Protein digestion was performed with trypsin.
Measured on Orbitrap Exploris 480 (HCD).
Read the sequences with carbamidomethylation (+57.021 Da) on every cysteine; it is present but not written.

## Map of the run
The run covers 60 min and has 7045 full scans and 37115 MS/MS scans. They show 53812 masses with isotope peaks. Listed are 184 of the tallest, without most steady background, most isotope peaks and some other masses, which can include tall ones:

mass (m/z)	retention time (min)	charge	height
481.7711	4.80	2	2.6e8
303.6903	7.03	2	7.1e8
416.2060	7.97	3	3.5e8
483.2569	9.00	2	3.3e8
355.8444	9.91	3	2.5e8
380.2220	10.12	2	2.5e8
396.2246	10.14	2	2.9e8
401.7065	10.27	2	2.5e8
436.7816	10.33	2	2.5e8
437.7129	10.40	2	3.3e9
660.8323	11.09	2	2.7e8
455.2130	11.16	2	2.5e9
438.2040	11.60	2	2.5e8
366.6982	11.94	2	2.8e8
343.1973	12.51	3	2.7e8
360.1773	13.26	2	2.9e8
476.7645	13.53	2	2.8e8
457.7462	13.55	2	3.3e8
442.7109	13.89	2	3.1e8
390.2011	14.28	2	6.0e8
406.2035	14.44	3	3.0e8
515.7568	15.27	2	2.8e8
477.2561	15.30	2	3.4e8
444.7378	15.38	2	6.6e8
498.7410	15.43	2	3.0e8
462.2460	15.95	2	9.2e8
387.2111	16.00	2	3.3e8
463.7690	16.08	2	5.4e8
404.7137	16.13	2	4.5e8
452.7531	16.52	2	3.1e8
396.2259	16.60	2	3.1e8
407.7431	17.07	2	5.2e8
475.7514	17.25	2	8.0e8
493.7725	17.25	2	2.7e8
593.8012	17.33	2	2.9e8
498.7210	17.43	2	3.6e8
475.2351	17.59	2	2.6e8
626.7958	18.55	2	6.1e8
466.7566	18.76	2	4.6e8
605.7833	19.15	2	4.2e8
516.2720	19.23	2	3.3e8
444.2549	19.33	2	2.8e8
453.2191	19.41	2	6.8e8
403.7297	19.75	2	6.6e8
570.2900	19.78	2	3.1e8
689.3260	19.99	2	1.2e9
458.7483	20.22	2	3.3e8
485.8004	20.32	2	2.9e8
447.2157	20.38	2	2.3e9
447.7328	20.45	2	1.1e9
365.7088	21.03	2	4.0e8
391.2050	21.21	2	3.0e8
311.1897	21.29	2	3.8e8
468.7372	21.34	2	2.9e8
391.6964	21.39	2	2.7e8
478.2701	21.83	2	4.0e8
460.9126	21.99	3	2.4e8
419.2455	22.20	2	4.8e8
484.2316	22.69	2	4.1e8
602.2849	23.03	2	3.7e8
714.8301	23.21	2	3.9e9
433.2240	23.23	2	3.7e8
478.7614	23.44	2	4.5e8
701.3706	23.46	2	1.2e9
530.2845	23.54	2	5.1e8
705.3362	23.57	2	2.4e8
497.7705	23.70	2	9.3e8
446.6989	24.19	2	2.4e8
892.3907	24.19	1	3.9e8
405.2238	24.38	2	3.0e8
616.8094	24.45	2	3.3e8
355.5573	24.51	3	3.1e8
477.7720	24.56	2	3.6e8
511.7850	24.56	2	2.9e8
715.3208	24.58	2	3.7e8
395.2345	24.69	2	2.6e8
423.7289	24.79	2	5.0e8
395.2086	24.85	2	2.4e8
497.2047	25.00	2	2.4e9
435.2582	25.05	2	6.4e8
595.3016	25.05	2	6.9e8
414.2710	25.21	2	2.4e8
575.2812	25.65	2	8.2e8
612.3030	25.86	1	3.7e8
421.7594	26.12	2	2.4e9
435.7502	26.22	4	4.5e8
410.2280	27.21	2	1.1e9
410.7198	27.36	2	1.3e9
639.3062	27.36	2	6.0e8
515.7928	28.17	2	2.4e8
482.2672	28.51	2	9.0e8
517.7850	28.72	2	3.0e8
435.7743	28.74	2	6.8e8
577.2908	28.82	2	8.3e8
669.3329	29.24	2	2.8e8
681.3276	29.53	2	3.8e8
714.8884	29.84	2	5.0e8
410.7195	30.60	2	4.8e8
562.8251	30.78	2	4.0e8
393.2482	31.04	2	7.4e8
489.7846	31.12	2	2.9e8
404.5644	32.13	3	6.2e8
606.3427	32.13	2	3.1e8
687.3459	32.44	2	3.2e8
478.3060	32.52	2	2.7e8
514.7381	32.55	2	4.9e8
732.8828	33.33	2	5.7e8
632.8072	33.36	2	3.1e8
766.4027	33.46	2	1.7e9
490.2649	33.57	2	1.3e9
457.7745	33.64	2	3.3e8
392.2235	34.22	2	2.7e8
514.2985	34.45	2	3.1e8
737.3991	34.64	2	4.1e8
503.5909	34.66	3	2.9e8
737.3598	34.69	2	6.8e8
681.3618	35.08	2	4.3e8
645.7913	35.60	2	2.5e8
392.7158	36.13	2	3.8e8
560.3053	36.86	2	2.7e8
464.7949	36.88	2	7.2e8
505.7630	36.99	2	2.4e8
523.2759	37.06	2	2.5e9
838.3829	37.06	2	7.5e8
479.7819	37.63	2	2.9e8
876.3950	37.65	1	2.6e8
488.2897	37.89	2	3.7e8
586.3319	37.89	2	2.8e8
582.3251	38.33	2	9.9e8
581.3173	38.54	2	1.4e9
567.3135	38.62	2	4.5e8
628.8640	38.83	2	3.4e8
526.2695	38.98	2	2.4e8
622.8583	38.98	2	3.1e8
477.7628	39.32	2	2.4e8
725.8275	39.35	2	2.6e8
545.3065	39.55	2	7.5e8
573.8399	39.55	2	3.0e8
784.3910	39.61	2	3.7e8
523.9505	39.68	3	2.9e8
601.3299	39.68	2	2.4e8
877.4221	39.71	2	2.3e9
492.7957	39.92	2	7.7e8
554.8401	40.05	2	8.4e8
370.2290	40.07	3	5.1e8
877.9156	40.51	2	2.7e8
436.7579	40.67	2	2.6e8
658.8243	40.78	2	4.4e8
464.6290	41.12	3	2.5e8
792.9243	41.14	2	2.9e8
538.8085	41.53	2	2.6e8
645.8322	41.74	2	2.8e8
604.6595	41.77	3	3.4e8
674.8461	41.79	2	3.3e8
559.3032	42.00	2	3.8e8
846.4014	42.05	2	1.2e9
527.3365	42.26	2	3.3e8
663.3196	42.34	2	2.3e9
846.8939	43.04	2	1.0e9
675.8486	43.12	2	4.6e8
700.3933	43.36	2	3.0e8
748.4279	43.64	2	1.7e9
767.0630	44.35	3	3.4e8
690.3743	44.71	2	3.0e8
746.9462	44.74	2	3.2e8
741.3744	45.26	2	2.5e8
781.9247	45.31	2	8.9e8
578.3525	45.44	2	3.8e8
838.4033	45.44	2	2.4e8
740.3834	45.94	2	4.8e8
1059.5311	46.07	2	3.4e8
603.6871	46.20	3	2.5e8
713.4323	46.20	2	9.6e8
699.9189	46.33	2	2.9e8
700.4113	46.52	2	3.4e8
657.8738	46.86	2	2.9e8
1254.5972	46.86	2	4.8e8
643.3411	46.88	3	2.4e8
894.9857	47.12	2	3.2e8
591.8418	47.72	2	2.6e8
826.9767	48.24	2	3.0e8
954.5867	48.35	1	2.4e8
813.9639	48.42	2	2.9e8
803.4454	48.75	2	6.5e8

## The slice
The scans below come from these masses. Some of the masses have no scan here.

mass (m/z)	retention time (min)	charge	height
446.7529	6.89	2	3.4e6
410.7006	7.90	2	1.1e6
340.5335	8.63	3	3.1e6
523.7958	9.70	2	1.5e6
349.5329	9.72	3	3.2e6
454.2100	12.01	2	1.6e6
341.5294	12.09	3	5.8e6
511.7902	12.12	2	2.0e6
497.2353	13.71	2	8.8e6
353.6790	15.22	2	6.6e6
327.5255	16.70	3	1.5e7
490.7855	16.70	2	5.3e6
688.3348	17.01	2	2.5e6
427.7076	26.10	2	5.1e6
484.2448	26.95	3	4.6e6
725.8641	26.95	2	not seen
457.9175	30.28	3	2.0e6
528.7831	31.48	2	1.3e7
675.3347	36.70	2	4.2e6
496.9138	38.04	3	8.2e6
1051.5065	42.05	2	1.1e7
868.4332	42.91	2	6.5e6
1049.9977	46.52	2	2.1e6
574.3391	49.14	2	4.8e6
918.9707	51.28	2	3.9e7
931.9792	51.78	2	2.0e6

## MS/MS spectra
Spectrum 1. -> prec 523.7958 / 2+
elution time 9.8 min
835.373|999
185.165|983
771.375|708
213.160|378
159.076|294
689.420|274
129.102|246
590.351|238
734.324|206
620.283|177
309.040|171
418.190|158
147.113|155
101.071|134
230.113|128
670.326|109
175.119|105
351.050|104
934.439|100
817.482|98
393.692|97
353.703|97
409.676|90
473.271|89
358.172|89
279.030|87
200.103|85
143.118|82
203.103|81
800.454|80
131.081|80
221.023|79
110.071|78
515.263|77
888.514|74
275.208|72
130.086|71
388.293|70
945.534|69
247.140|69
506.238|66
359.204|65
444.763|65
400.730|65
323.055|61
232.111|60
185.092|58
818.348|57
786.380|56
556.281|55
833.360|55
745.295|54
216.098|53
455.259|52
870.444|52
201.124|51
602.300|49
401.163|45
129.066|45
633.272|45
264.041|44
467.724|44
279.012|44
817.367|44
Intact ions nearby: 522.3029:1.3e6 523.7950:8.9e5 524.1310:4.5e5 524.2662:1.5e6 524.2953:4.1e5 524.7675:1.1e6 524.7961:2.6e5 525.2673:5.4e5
Potential peptides:
1. TGAQVSDIKK	0.99
Fragment annotation: imm Q 101.071 | y1-H2O 129.102 | y1-NH3 130.086 | a2 131.081 | y1 147.113 | b2 159.076 | b3 230.113 | y2 275.208 | b4 358.172 | y3 388.293 | y7-NH3 2+ 400.730 | y8 2+ 444.763 | y9 2+ 473.271 | y5 590.351 | y6 689.420 | y7-NH3 800.454 | y7 817.482 | y8 888.514 | y9 945.534

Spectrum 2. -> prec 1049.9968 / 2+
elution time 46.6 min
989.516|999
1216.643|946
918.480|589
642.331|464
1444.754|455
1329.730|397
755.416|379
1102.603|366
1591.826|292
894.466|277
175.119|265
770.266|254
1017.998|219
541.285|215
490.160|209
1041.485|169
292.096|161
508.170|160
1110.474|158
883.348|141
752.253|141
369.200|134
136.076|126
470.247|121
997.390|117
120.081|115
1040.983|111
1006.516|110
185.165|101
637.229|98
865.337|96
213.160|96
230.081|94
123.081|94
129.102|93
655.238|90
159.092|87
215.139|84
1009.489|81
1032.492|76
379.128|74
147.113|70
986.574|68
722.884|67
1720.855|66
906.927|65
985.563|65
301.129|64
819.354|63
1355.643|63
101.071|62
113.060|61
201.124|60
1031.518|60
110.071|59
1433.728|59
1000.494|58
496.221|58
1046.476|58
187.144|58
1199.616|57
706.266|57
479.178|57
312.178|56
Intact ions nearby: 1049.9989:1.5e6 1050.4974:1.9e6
Potential peptides:
1. SGM[Oxidation]SEFDINIAYLTATGHR	0.65
2. SGM[Oxidation]SEFDINLAYLTATGHR	0.30
I/L variants: identical fragment masses.
Fragment annotation (first sequence): imm H 110.071 | imm F 120.081 | imm Y 136.076 | y1 175.119 | internal LT-CO 187.144 | internal LT 215.139 | b3 292.096 | y2 312.178 | y3 369.200 | b4 379.128 | y4 470.247 | internal SEFD 479.178 | b5-H2O 490.160 | b5 508.170 | y5 541.285 | b6-H2O 637.229 | y6 642.331 | b6 655.238 | b7-CH4SO 706.266 | y13 2+ 722.884 | b7-H2O 752.253 | y7 755.416 | b7 770.266 | b8-CH4SO 819.354 | b8-H2O 865.337 | b8 883.348 | y8 918.480 | y9 989.516 | b9 997.390 | precursor-CH4SO 2+ 1017.998 | precursor-H2O 2+ 1040.983 | precursor-NH3 2+ 1041.485 | b10-CH4SO 1046.476 | y10 1102.603 | b10 1110.474 | y11-NH3 1199.616 | y11 1216.643 | y12 1329.730 | y13 1444.754 | y14 1591.826 | y15 1720.855

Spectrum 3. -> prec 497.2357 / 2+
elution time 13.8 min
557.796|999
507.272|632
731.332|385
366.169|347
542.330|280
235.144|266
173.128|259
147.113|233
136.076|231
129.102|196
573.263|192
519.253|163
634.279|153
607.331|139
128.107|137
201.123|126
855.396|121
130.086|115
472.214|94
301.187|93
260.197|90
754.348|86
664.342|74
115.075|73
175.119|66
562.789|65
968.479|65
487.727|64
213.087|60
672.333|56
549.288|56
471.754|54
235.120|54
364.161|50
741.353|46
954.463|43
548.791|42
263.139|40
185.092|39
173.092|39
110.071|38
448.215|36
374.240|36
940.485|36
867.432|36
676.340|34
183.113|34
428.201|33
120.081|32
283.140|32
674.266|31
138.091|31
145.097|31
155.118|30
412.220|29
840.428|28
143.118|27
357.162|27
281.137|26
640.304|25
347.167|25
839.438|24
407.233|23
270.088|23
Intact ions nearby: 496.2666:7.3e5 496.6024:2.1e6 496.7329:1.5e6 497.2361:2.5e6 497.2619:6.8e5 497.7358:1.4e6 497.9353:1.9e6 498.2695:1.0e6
Potential peptides:
1. YVPDATGDR	0.99
Fragment annotation: imm Y 136.076 | y1 175.119 | a2 235.144 | b2 263.139 | y3 347.167 | y7-H2O 2+ 357.162 | y7 2+ 366.169 | y4 448.215 | y5 519.253 | y6 634.279 | y7 731.332

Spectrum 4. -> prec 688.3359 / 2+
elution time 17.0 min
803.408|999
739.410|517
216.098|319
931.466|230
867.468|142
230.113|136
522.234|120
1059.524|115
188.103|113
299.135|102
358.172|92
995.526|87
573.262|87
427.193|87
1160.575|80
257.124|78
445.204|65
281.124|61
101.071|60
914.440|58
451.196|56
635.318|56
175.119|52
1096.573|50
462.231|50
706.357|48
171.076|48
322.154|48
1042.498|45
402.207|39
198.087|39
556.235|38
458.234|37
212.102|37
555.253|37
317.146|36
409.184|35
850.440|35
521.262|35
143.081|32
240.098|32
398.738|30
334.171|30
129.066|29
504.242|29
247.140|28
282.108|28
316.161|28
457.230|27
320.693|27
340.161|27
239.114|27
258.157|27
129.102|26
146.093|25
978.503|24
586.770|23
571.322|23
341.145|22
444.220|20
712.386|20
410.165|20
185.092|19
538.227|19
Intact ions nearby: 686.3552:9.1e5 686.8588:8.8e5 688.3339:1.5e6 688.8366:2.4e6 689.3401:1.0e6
Potential peptides:
1. NTTQQPALAEM[Oxidation]R	0.99
Fragment annotation: imm Q 101.071 | y1 175.119 | a2 188.103 | b2-H2O 198.087 | internal TQ-H2O 212.102 | b2 216.098 | internal TQ 230.113 | internal QQ 257.124 | y2-CH4SO 258.157 | b3-H2O 299.135 | b3 317.146 | y2 322.154 | internal TQQ-H2O 340.161 | internal TQQ 358.172 | y7 2+ 402.207 | b4-H2O 427.193 | b4 445.204 | y3 451.196 | y8-H2O 2+ 457.230 | y4-CH4SO 458.234 | y9-H2O 2+ 521.262 | y4 522.234 | b5-H2O 555.253 | b5-NH3 556.235 | y5-CH4SO 571.322 | b5 573.262 | y5 635.318 | y6 706.357 | y7-CH4SO 739.410 | y7 803.408 | y8-CH4SO 867.468 | y8-NH3 914.440 | y8 931.466 | y9-CH4SO 995.526 | y9-NH3 1042.498 | y9 1059.524 | y10-CH4SO 1096.573 | y10 1160.575

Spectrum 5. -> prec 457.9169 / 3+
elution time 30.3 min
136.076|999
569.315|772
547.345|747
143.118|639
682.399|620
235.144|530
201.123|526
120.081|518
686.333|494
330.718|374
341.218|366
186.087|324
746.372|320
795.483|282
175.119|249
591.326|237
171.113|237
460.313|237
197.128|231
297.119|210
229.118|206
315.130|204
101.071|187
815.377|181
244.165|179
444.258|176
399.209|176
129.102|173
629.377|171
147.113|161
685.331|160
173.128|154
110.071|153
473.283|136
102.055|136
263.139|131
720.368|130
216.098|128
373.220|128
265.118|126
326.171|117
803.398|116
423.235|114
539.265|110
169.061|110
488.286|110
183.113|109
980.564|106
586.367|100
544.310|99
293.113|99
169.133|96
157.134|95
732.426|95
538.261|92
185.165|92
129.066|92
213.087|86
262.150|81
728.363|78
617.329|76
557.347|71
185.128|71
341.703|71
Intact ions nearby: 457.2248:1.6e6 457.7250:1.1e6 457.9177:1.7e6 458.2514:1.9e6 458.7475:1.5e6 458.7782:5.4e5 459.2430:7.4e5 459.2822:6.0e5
Potential peptides:
1. VYEGQIIGIHSR	0.99
Fragment annotation: imm Q 101.071 | imm E 102.055 | imm H 110.071 | imm Y 136.076 | y1 175.119 | a2 235.144 | y2 262.150 | b2 263.139 | internal EGQ-H2O 297.119 | internal EGQ 315.130 | y6 2+ 341.703 | y3 399.209 | y5 569.315 | y6 682.399 | y7 795.483 | y9 980.564

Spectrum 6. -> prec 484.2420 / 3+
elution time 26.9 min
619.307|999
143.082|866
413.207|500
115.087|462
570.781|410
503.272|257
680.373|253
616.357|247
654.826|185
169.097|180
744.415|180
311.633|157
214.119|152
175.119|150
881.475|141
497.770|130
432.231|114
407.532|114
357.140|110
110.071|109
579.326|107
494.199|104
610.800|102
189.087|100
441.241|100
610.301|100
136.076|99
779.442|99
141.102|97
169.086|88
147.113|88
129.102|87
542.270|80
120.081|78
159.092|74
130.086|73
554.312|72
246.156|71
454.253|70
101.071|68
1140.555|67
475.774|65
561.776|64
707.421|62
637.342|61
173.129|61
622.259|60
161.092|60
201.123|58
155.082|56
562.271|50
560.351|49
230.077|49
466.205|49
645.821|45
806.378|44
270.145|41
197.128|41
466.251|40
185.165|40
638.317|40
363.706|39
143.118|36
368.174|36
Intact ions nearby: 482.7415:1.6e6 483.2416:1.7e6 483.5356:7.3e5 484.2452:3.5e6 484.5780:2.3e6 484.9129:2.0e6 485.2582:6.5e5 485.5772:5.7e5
Potential peptides:
1. AAAPGSDHQLAWAR	0.99
Fragment annotation: imm Q 101.071 | imm H 110.071 | a2 115.087 | internal AP-CO 141.102 | b2 143.082 | internal PG 155.082 | imm W 159.092 | internal AP 169.097 | y1 175.119 | b3 214.119 | y2 246.156 | internal PGSD 357.140 | y11 3+ 413.207 | y3 432.231 | y7 2+ 441.241 | internal PGSDH 494.199 | y4 503.272 | y9 2+ 542.270 | y10-H2O 2+ 561.776 | y10-NH3 2+ 562.271 | y10 2+ 570.781 | y11-H2O 2+ 610.301 | y11-NH3 2+ 610.800 | y5 616.357 | y11 2+ 619.307 | internal PGSDHQ 622.259 | y12-H2O 2+ 645.821 | y12 2+ 654.826 | y6 744.415 | y7 881.475 | y10 1140.555

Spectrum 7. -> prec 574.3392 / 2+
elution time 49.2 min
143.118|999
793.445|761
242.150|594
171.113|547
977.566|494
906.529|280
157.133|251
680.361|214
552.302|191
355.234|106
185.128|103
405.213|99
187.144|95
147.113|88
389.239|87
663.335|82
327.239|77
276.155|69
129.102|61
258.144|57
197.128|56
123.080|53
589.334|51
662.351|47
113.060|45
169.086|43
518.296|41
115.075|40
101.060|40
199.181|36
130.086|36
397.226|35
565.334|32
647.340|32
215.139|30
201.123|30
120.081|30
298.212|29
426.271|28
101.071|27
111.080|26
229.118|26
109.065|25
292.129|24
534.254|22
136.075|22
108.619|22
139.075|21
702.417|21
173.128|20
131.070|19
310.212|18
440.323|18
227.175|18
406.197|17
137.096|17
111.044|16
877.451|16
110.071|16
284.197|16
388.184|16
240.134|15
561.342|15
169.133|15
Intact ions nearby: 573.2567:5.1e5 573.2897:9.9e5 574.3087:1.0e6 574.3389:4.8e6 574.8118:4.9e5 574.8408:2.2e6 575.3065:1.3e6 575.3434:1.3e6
Potential peptides:
1. GIAILQYLEK	0.99
Fragment annotation: imm Q 101.071 | y1-H2O 129.102 | y1-NH3 130.086 | imm Y 136.075 | a2 143.118 | y1 147.113 | internal IA-CO 157.133 | b2 171.113 | internal IA 185.128 | internal IL-CO 199.181 | internal IL 227.175 | b3 242.150 | y2-H2O 258.144 | y2 276.155 | internal QY 292.129 | internal IAI 298.212 | a4 327.239 | b4 355.234 | internal YLE-H2O 388.184 | y3 389.239 | y6 2+ 397.226 | internal LQY 405.213 | internal YLE 406.197 | internal AILQ 426.271 | internal ILQY 518.296 | internal QYLE 534.254 | y4 552.302 | precursor-H2O 2+ 565.334 | y5-H2O 662.351 | y5-NH3 663.335 | y5 680.361 | y6 793.445 | y7 906.529 | y8 977.566

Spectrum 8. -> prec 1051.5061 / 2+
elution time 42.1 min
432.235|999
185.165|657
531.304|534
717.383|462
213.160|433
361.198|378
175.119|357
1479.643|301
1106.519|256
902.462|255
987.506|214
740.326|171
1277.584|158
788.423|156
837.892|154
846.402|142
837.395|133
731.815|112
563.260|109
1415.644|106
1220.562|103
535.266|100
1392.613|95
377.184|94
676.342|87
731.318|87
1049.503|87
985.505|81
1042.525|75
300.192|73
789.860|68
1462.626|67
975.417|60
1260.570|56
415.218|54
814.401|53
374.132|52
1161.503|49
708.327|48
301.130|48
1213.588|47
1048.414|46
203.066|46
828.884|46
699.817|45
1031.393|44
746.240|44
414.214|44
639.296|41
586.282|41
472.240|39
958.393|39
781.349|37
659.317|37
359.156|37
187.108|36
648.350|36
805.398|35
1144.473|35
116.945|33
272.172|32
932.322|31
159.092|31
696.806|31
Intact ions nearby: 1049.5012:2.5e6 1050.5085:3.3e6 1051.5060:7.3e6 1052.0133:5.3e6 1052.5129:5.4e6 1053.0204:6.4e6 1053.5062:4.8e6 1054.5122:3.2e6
Potential peptides: none found

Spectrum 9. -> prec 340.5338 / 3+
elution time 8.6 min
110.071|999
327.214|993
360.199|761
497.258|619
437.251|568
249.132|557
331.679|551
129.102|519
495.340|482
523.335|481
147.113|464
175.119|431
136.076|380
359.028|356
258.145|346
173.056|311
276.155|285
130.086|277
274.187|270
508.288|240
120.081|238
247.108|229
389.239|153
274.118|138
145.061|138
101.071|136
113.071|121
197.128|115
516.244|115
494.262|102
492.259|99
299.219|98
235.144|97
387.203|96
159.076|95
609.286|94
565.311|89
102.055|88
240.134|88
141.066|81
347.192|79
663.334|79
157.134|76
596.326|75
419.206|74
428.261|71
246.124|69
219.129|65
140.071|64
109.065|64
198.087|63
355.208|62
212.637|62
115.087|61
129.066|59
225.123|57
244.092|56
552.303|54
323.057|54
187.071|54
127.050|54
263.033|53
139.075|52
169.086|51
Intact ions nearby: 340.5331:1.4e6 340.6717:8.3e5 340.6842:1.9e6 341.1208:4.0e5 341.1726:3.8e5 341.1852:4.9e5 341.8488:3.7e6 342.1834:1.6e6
Potential peptides:
1. RGLPVHGQR	0.99
Fragment annotation: imm Q 101.071 | imm H 110.071 | y1 175.119 | b4 2+ 212.637 | y4 2+ 249.132 | a3 299.219 | b3 327.214 | y6 2+ 347.192 | y3 360.199 | a5 495.340 | y4 497.258 | b5 523.335 | y5 596.326

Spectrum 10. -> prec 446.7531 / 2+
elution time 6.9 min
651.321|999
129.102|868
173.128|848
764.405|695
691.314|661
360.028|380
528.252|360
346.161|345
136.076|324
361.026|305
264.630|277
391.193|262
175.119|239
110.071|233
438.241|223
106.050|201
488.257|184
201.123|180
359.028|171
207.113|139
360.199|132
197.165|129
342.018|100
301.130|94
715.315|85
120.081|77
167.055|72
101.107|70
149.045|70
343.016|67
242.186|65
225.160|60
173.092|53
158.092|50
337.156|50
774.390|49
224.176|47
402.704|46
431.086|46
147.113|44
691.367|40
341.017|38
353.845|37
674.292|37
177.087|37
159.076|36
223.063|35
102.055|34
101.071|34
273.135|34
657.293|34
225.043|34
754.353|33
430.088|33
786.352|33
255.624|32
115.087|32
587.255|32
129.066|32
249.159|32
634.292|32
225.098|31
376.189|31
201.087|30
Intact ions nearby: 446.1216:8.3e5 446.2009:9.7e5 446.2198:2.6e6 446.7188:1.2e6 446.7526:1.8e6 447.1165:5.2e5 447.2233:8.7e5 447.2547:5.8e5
Potential peptides:
1. KLYQGQR	0.99
Fragment annotation: imm Q 101.071 | a1 101.107 | imm Y 136.076 | y1-NH3 158.092 | y1 175.119 | b2-H2O 224.176 | b2-NH3 225.160 | b2 242.186 | y3 360.199 | precursor-NH3 2+ 438.241 | y4 488.257 | y5-NH3 634.292 | y5 651.321 | y6 764.405

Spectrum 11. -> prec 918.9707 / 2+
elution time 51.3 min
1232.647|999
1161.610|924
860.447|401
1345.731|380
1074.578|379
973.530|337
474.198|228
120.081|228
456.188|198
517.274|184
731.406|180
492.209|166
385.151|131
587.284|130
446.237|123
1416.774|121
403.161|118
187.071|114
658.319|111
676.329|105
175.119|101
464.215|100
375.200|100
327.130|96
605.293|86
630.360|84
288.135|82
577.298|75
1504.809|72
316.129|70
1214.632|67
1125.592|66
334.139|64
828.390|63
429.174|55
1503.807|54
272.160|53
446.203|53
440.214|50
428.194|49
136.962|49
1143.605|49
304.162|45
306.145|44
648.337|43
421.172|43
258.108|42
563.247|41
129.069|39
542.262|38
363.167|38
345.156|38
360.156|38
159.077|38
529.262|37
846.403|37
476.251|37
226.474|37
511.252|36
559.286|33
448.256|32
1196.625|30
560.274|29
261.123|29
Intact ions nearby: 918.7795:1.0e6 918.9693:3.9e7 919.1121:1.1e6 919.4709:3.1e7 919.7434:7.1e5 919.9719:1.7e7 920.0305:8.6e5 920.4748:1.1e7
Potential peptides:
1. EGFSALASTIETLAAAER	0.99
Fragment annotation: imm F 120.081 | a2 159.077 | y1 175.119 | b2 187.071 | internal SAL 272.160 | y2 304.162 | a3 306.145 | b3-H2O 316.129 | b3 334.139 | internal GFSA 363.167 | y3 375.200 | b4-H2O 403.161 | b4 421.172 | y4 446.237 | a5 464.215 | b5-H2O 474.198 | b5 492.209 | y5 517.274 | a6 577.298 | b6-H2O 587.284 | b6 605.293 | y6 630.360 | a7 648.337 | b7-H2O 658.319 | b7 676.329 | y7 731.406 | b9-H2O 846.403 | y8 860.447 | y9 973.530 | y10 1074.578 | y11-H2O 1143.605 | y11 1161.610 | y12-H2O 1214.632 | y12 1232.647 | y13 1345.731 | y14 1416.774 | y15 1503.807 | y15 isotope 1504.809

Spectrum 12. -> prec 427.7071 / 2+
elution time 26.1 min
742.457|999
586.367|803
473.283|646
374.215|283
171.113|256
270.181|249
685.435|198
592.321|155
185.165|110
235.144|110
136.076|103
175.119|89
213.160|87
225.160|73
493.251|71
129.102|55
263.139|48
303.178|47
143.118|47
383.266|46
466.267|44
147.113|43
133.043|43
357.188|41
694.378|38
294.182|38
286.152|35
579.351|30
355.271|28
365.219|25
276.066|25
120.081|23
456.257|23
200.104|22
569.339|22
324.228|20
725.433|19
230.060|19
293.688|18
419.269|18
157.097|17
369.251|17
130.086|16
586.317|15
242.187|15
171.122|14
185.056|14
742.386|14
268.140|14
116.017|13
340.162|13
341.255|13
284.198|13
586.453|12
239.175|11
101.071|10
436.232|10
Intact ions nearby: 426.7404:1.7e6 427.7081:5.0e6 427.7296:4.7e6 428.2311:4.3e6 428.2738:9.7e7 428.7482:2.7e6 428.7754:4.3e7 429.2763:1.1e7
Potential peptides:
1. CDLTAFK	0.90
Fragment annotation: imm F 120.081 | y1-H2O 129.102 | y1-NH3 130.086 | a1 133.043 | y1 147.113 | b2 276.066 | y2 294.182 | y3 365.219 | y4 466.267 | y5 579.351 | y6 694.378

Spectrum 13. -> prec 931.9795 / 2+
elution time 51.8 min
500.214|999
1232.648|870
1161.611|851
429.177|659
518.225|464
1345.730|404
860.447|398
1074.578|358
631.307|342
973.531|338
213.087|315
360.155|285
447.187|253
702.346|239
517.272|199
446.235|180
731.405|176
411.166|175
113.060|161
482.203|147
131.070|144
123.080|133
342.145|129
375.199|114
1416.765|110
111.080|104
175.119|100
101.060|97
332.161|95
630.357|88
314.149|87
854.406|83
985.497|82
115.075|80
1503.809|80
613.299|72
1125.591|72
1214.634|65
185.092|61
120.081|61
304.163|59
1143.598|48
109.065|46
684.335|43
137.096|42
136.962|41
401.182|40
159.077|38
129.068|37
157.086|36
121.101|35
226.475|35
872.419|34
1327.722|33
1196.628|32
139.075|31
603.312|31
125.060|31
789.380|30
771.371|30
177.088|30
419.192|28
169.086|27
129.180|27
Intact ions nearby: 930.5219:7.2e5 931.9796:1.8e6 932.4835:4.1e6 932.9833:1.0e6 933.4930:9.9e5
Against scan 11, this peptide measures about 26.02 Da heavier. Shared peaks include that scan's y8, y9, y10, y11, y12, y13, y14 and y15. Moved by the same mass: that scan's b2 to 213.087, b3 to 360.155, b4 to 447.187, b5 to 518.225, b6 to 631.307.
Potential peptides:
1. [Delta:H(2)C(2)]-EGFSALASTIETLAAAER	0.85
Fragment annotation: imm F 120.081 | internal SA 159.077 | y1 175.119 | a2 185.092 | b2 213.087 | y2 304.163 | a3 332.161 | b3-H2O 342.145 | b3 360.155 | y3 375.199 | a4 419.192 | b4-H2O 429.177 | y4 446.235 | b4 447.187 | b5-H2O 500.214 | y5 517.272 | b5 518.225 | a6 603.312 | b6-H2O 613.299 | y6 630.357 | b6 631.307 | b7-H2O 684.335 | b7 702.346 | y7 731.405 | b8-H2O 771.371 | b8 789.380 | y8 860.447 | b9-H2O 872.419 | y9 973.531 | b10-H2O 985.497 | y10 1074.578 | y11-H2O 1143.598 | y11 1161.611 | y12-H2O 1214.634 | y12 1232.648 | y13-H2O 1327.722 | y13 1345.730 | y14 1416.765 | y15 1503.809

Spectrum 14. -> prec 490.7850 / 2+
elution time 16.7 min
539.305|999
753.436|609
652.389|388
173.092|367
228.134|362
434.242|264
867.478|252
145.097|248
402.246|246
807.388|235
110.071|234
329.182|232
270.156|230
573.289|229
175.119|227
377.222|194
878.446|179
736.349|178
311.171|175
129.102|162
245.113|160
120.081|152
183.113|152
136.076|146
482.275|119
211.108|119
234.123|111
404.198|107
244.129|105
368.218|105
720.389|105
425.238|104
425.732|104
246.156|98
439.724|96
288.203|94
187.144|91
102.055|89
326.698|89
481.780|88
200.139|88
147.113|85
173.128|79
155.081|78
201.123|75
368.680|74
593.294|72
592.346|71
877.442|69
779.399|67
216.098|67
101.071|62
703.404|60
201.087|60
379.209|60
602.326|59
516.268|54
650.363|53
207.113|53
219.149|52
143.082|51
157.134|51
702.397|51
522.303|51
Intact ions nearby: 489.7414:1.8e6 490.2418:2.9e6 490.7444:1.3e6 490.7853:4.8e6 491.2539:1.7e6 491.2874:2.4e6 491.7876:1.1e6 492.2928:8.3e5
Potential peptides:
1. LNTIHNLR	0.99
Fragment annotation: imm H 110.071 | y1 175.119 | a2 200.139 | b2-NH3 211.108 | internal NT 216.098 | b2 228.134 | y4 2+ 270.156 | y2 288.203 | b3-H2O 311.171 | y5 2+ 326.698 | b3 329.182 | y6-H2O 2+ 368.218 | y6 2+ 377.222 | y3 402.246 | b4-NH3 425.238 | y7-NH3 2+ 425.732 | y7 2+ 434.242 | precursor-H2O 2+ 481.780 | precursor-NH3 2+ 482.275 | y4 539.305 | y5 652.389 | y6 753.436 | y7 867.478
Likely co-fragmented peptide: TAAYGHFGR, charge 2, m/z 490.24; its peaks: b2 173.092 | b3 244.129 | y3 379.209 | y4 516.268 | y5 573.289 | y6 736.349 | y7 807.388

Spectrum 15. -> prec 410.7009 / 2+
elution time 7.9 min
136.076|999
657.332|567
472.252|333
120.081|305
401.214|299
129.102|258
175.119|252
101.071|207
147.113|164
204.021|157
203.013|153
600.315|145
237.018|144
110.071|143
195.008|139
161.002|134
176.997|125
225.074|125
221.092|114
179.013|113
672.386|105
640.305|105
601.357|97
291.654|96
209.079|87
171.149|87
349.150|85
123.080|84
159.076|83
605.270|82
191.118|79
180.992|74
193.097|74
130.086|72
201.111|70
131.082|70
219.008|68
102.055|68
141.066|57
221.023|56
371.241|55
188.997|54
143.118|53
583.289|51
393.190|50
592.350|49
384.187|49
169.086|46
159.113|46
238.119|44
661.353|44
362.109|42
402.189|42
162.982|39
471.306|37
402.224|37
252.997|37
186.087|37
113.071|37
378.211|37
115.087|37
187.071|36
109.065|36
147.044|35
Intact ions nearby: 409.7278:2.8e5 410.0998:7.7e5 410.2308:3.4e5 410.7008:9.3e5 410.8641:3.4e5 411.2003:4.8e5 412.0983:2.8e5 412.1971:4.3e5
Potential peptides:
1. YGQAPQ[Deamidated]R	0.95
Fragment annotation: imm Q 101.071 | imm Y 136.076 | y1 175.119 | internal GQ 186.087 | a2 193.097 | b2 221.092 | b3 349.150 | y3-NH3 384.187 | y3 401.214 | precursor-NH3 2+ 402.189 | y4 472.252 | y5-NH3 583.289 | y5 600.315 | y6-NH3 640.305 | y6 657.332

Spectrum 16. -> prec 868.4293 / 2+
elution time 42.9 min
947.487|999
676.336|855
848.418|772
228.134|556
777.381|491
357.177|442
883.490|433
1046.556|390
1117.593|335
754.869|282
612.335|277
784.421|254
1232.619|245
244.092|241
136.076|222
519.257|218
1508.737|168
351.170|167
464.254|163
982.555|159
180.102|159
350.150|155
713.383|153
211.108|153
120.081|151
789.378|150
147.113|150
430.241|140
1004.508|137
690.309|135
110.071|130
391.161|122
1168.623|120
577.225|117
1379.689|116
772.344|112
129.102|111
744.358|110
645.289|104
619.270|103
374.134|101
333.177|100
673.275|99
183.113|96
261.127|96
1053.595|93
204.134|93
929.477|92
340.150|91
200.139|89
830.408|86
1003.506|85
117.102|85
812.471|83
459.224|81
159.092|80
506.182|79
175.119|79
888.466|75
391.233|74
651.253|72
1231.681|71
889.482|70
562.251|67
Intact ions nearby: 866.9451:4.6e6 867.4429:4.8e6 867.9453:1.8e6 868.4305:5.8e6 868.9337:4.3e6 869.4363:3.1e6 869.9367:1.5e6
Potential peptides:
1. LNEFDAVVATPDLM[Oxidation]GK	0.99
Fragment annotation: imm F 120.081 | y1-H2O 129.102 | y1 147.113 | a2 200.139 | y2 204.134 | b2-NH3 211.108 | b2 228.134 | internal NE 244.092 | internal LM[Oxidation] 261.127 | b3-NH3 340.150 | y3 351.170 | b3 357.177 | internal NEF 391.161 | y4 464.254 | y5-NH3 562.251 | y6-CH4SO 612.335 | b5 619.270 | y6 676.336 | b6 690.309 | y7-CH4SO 713.383 | y14 2+ 754.869 | b7-NH3 772.344 | y7 777.381 | y8-CH4SO 784.421 | b7 789.378 | y8-H2O 830.408 | y8 848.418 | y9-CH4SO 883.490 | y9-H2O 929.477 | y9 947.487 | y10-CH4SO 982.555 | y10 1046.556 | y11-CH4SO 1053.595 | y11 1117.593 | y12-CH4SO 1168.623 | y12 1232.619 | y13 1379.689 | y14 1508.737

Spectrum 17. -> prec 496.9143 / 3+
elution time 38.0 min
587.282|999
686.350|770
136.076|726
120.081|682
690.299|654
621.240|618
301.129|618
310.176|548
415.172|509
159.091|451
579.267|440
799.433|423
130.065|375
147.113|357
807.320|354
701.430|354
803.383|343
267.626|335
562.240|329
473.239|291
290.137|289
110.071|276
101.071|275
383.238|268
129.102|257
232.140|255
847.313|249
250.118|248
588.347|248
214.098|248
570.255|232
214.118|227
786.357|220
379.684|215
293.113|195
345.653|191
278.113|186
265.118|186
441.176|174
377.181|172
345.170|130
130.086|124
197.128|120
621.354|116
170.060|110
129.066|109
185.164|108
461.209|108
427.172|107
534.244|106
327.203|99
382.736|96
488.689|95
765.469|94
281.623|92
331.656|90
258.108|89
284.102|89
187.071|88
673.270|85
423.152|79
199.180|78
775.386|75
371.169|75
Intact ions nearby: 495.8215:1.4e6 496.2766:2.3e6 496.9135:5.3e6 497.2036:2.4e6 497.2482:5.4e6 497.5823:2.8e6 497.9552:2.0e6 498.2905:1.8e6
Potential peptides:
1. YHNFQLVNYYK	0.99
Fragment annotation: imm Q 101.071 | imm H 110.071 | imm F 120.081 | y1-H2O 129.102 | y1-NH3 130.086 | imm Y 136.076 | y1 147.113 | internal VN 214.118 | internal NY-CO 250.118 | internal NY 278.113 | b4 2+ 281.623 | b2 301.129 | y2 310.176 | internal LVN 327.203 | b5 2+ 345.653 | internal VNY 377.181 | b3 415.172 | internal NYY 441.176 | y3 473.239 | a4 534.244 | b4 562.240 | y4-NH3 570.255 | y4 587.282 | b5-NH3 673.270 | y5 686.350 | b5 690.299 | a6 775.386 | b6-NH3 786.357 | y6 799.433 | b6 803.383

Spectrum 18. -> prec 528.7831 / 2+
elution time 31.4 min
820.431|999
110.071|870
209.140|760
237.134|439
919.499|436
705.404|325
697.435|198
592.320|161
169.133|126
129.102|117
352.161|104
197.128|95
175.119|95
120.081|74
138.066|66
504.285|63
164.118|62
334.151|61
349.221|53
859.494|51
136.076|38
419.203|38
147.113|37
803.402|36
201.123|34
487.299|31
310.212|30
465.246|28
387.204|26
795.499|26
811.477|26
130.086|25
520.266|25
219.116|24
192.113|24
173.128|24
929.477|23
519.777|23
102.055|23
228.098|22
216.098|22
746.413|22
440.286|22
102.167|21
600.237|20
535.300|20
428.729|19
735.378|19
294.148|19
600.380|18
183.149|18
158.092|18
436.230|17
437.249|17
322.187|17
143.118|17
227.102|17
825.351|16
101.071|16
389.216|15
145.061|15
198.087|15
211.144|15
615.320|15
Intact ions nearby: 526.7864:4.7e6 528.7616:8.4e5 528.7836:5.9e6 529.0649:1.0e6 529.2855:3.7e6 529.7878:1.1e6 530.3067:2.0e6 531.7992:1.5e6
Potential peptides:
1. HVDIGVNFR	0.99
Fragment annotation: imm H 110.071 | imm F 120.081 | y1-NH3 158.092 | y1 175.119 | a2 209.140 | b2 237.134 | y2 322.187 | b3-H2O 334.151 | b3 352.161 | y3-NH3 419.203 | y3 436.230 | a4 437.249 | b4 465.246 | precursor-H2O 2+ 519.777 | precursor-NH3 2+ 520.266 | y4 535.300 | y5 592.320 | y6 705.404 | b7 735.378 | y7-NH3 803.402 | y7 820.431 | y8 919.499

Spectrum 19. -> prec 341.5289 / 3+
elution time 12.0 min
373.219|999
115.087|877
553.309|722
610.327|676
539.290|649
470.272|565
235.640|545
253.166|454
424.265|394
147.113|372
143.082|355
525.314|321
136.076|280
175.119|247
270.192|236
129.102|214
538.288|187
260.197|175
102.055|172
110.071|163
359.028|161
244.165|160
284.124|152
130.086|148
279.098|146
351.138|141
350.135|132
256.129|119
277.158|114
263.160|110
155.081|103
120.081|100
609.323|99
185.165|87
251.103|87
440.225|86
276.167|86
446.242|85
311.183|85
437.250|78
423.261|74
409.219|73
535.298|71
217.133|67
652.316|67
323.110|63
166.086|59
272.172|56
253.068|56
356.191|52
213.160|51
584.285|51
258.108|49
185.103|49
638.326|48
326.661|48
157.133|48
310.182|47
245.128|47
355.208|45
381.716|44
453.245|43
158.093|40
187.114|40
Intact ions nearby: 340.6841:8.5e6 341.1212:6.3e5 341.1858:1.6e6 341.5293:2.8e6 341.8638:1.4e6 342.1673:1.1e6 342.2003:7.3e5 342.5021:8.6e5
Potential peptides:
1. LRPGEPPTR	0.99
Fragment annotation: imm E 102.055 | y1-NH3 158.093 | y1 175.119 | y3 2+ 187.114 | y4 2+ 235.640 | b2-NH3 253.166 | b2 270.192 | y2 276.167 | b5 2+ 277.158 | internal PGE 284.124 | internal RPG 311.183 | y3-H2O 355.208 | y3-NH3 356.191 | y3 373.219 | b4 424.265 | internal RPGE 440.225 | y8-H2O 2+ 446.242 | y4-NH3 453.245 | y4 470.272 | a5 525.314 | b5-H2O 535.298 | b5 553.309 | y6-H2O 638.326

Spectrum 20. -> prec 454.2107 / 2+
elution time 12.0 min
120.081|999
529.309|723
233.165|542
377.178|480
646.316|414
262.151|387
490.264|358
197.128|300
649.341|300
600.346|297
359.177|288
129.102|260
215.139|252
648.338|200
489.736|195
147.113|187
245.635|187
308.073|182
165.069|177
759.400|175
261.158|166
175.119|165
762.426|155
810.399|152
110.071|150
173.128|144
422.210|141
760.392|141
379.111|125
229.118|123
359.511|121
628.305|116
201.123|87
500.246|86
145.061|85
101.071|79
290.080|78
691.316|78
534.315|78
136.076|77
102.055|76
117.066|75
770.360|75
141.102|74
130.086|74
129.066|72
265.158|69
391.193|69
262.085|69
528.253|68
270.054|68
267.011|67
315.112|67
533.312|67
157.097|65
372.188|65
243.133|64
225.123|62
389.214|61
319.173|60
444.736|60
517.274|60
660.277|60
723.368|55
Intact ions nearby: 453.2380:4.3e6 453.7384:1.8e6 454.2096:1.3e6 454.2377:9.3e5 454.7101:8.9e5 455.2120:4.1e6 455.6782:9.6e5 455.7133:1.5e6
Potential peptides:
1. M[Oxidation]CAPLGSR	0.99
Fragment annotation: y1 175.119 | y2 262.151 | y5 2+ 265.158 | b2 308.073 | b3-CH4SO 315.112 | y3 319.173 | b3 379.111 | precursor-CH4SO 2+ 422.210 | y5 529.309 | y6 600.346

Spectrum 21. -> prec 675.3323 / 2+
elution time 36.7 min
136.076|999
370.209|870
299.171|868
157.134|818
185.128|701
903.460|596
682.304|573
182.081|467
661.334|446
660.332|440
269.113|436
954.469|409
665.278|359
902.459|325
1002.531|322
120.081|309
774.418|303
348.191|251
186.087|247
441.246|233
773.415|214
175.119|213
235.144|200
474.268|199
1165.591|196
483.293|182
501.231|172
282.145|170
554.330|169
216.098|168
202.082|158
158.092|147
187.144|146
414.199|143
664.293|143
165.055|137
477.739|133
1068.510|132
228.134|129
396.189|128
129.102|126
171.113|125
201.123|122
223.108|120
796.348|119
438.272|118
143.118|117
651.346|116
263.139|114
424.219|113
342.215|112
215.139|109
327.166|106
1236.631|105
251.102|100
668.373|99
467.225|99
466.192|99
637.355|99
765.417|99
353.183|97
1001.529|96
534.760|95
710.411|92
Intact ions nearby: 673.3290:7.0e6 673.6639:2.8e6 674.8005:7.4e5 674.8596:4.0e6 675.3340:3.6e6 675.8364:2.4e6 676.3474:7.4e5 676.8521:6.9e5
Potential peptides:
1. AINALANPTTNSY	0.90
Fragment annotation: imm Y 136.076 | a2 157.134 | internal NA-CO 158.092 | y1 182.081 | b2 185.128 | internal NA 186.087 | internal NS 202.082 | internal TN 216.098 | internal IN 228.134 | y2-H2O 251.102 | y2 269.113 | b3-NH3 282.145 | b3 299.171 | a4 342.215 | b4-NH3 353.183 | b4 370.209 | internal NPTT 414.199 | y4-H2O 466.192 | b5 483.293 | internal PTTNS 501.231 | b6 554.330 | b7-NH3 651.346 | y6-H2O 664.293 | y6-NH3 665.278 | b7 668.373 | y6 682.304 | y7 796.348

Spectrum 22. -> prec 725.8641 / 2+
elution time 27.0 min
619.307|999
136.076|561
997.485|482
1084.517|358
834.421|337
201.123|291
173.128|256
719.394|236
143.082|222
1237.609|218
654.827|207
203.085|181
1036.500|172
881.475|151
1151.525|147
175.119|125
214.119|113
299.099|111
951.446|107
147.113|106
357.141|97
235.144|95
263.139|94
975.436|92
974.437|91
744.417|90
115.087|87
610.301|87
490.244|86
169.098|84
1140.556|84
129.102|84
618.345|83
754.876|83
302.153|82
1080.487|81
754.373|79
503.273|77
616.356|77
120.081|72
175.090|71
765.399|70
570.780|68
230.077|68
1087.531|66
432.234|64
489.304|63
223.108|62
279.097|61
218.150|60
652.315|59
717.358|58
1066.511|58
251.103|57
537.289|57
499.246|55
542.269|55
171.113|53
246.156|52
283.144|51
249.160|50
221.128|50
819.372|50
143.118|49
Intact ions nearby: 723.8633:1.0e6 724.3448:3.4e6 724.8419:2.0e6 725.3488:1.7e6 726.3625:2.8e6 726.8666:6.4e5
Same neutral mass as scan 6, at another charge and at about the same time. Recurring here: that scan's y5, y6, y7, y9 2+, y10, y10 2+, y11 2+ and y12 2+.
Potential peptides:
1. AAAPGSDHQLAWAR	0.99
Fragment annotation: a2 115.087 | b2 143.082 | y1 175.119 | b3 214.119 | y2 246.156 | internal PGSD 357.141 | y3 432.234 | y8-NH3 2+ 490.244 | y4 503.273 | y9 2+ 542.269 | y10 2+ 570.780 | y11-H2O 2+ 610.301 | y5 616.356 | y11 2+ 619.307 | y12 2+ 654.827 | y6 744.417 | y7 881.475 | y9-NH3 1066.511 | y10 1140.556 | y11 1237.609
Likely co-fragmented peptide: MAVAESGM[Oxidation]GIVEDK, charge 2, m/z 726.84; its peaks: y1 147.113 | b2 203.085 | b3 302.153 | y9 951.446 | y10 1080.487 | y11 1151.525

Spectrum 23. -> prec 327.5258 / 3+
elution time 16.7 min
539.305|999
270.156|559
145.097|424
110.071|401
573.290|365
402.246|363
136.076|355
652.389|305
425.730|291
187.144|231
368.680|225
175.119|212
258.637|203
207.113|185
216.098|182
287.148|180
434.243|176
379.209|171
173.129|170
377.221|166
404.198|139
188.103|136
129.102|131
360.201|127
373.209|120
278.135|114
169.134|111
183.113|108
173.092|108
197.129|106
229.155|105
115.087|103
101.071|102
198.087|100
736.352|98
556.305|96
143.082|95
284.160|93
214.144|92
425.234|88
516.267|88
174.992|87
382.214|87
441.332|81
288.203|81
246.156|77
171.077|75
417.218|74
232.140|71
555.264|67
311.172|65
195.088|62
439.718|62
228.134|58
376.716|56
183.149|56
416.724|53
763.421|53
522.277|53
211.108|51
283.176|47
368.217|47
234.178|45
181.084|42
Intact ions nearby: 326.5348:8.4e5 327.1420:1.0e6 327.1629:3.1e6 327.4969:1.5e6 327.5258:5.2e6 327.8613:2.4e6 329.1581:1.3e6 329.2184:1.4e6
Same neutral mass as scan 14, in a different charge state and at about the same time. The peaks in common include scan 14's y1, y2, y3, y4, y4 2+, y5, y6 2+ and y7 2+.
Potential peptides:
1. LNTIHNLR	0.99
Fragment annotation: imm H 110.071 | y1 175.119 | b2-NH3 211.108 | b2 228.134 | y4 2+ 270.156 | y2 288.203 | b3-H2O 311.172 | y6-H2O 2+ 368.217 | y6 2+ 377.221 | y3 402.246 | y7-NH3 2+ 425.730 | y7 2+ 434.243 | y4-NH3 522.277 | y4 539.305 | y5 652.389
Likely co-fragmented peptide: TAAYGHFGR, charge 3, m/z 327.16; its peaks: b2 173.092 | y2 232.140 | y3 379.209 | y4 516.267 | y5 573.290 | y6 736.352

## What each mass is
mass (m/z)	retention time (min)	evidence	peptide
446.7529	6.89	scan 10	KLYQGQR
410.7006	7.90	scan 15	YGQAPQ[Deamidated]R
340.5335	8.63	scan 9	RGLPVHGQR
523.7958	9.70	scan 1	TGAQVSDIKK
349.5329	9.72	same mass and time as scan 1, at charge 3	TGAQVSDIKK
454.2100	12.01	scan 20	M[Oxidation]CAPLGSR
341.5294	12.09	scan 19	LRPGEPPTR
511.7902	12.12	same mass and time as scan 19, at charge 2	LRPGEPPTR
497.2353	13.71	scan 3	YVPDATGDR
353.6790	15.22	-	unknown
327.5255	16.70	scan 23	LNTIHNLR
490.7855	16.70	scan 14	LNTIHNLR
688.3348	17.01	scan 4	NTTQQPALAEM[Oxidation]R
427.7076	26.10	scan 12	CDLTAFK
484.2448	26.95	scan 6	AAAPGSDHQLAWAR
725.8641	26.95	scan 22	AAAPGSDHQLAWAR
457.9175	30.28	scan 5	VYEGQIIGIHSR
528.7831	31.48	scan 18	HVDIGVNFR
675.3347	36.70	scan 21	AINALANPTTNSY
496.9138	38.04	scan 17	YHNFQLVNYYK
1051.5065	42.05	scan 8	unknown
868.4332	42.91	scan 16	LNEFDAVVATPDLM[Oxidation]GK
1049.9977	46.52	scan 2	SGM[Oxidation]SEFDINIAYLTATGHR (I or L uncertain)
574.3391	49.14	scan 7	GIAILQYLEK
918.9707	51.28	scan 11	EGFSALASTIETLAAAER
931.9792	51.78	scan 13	[Delta:H(2)C(2)]-EGFSALASTIETLAAAER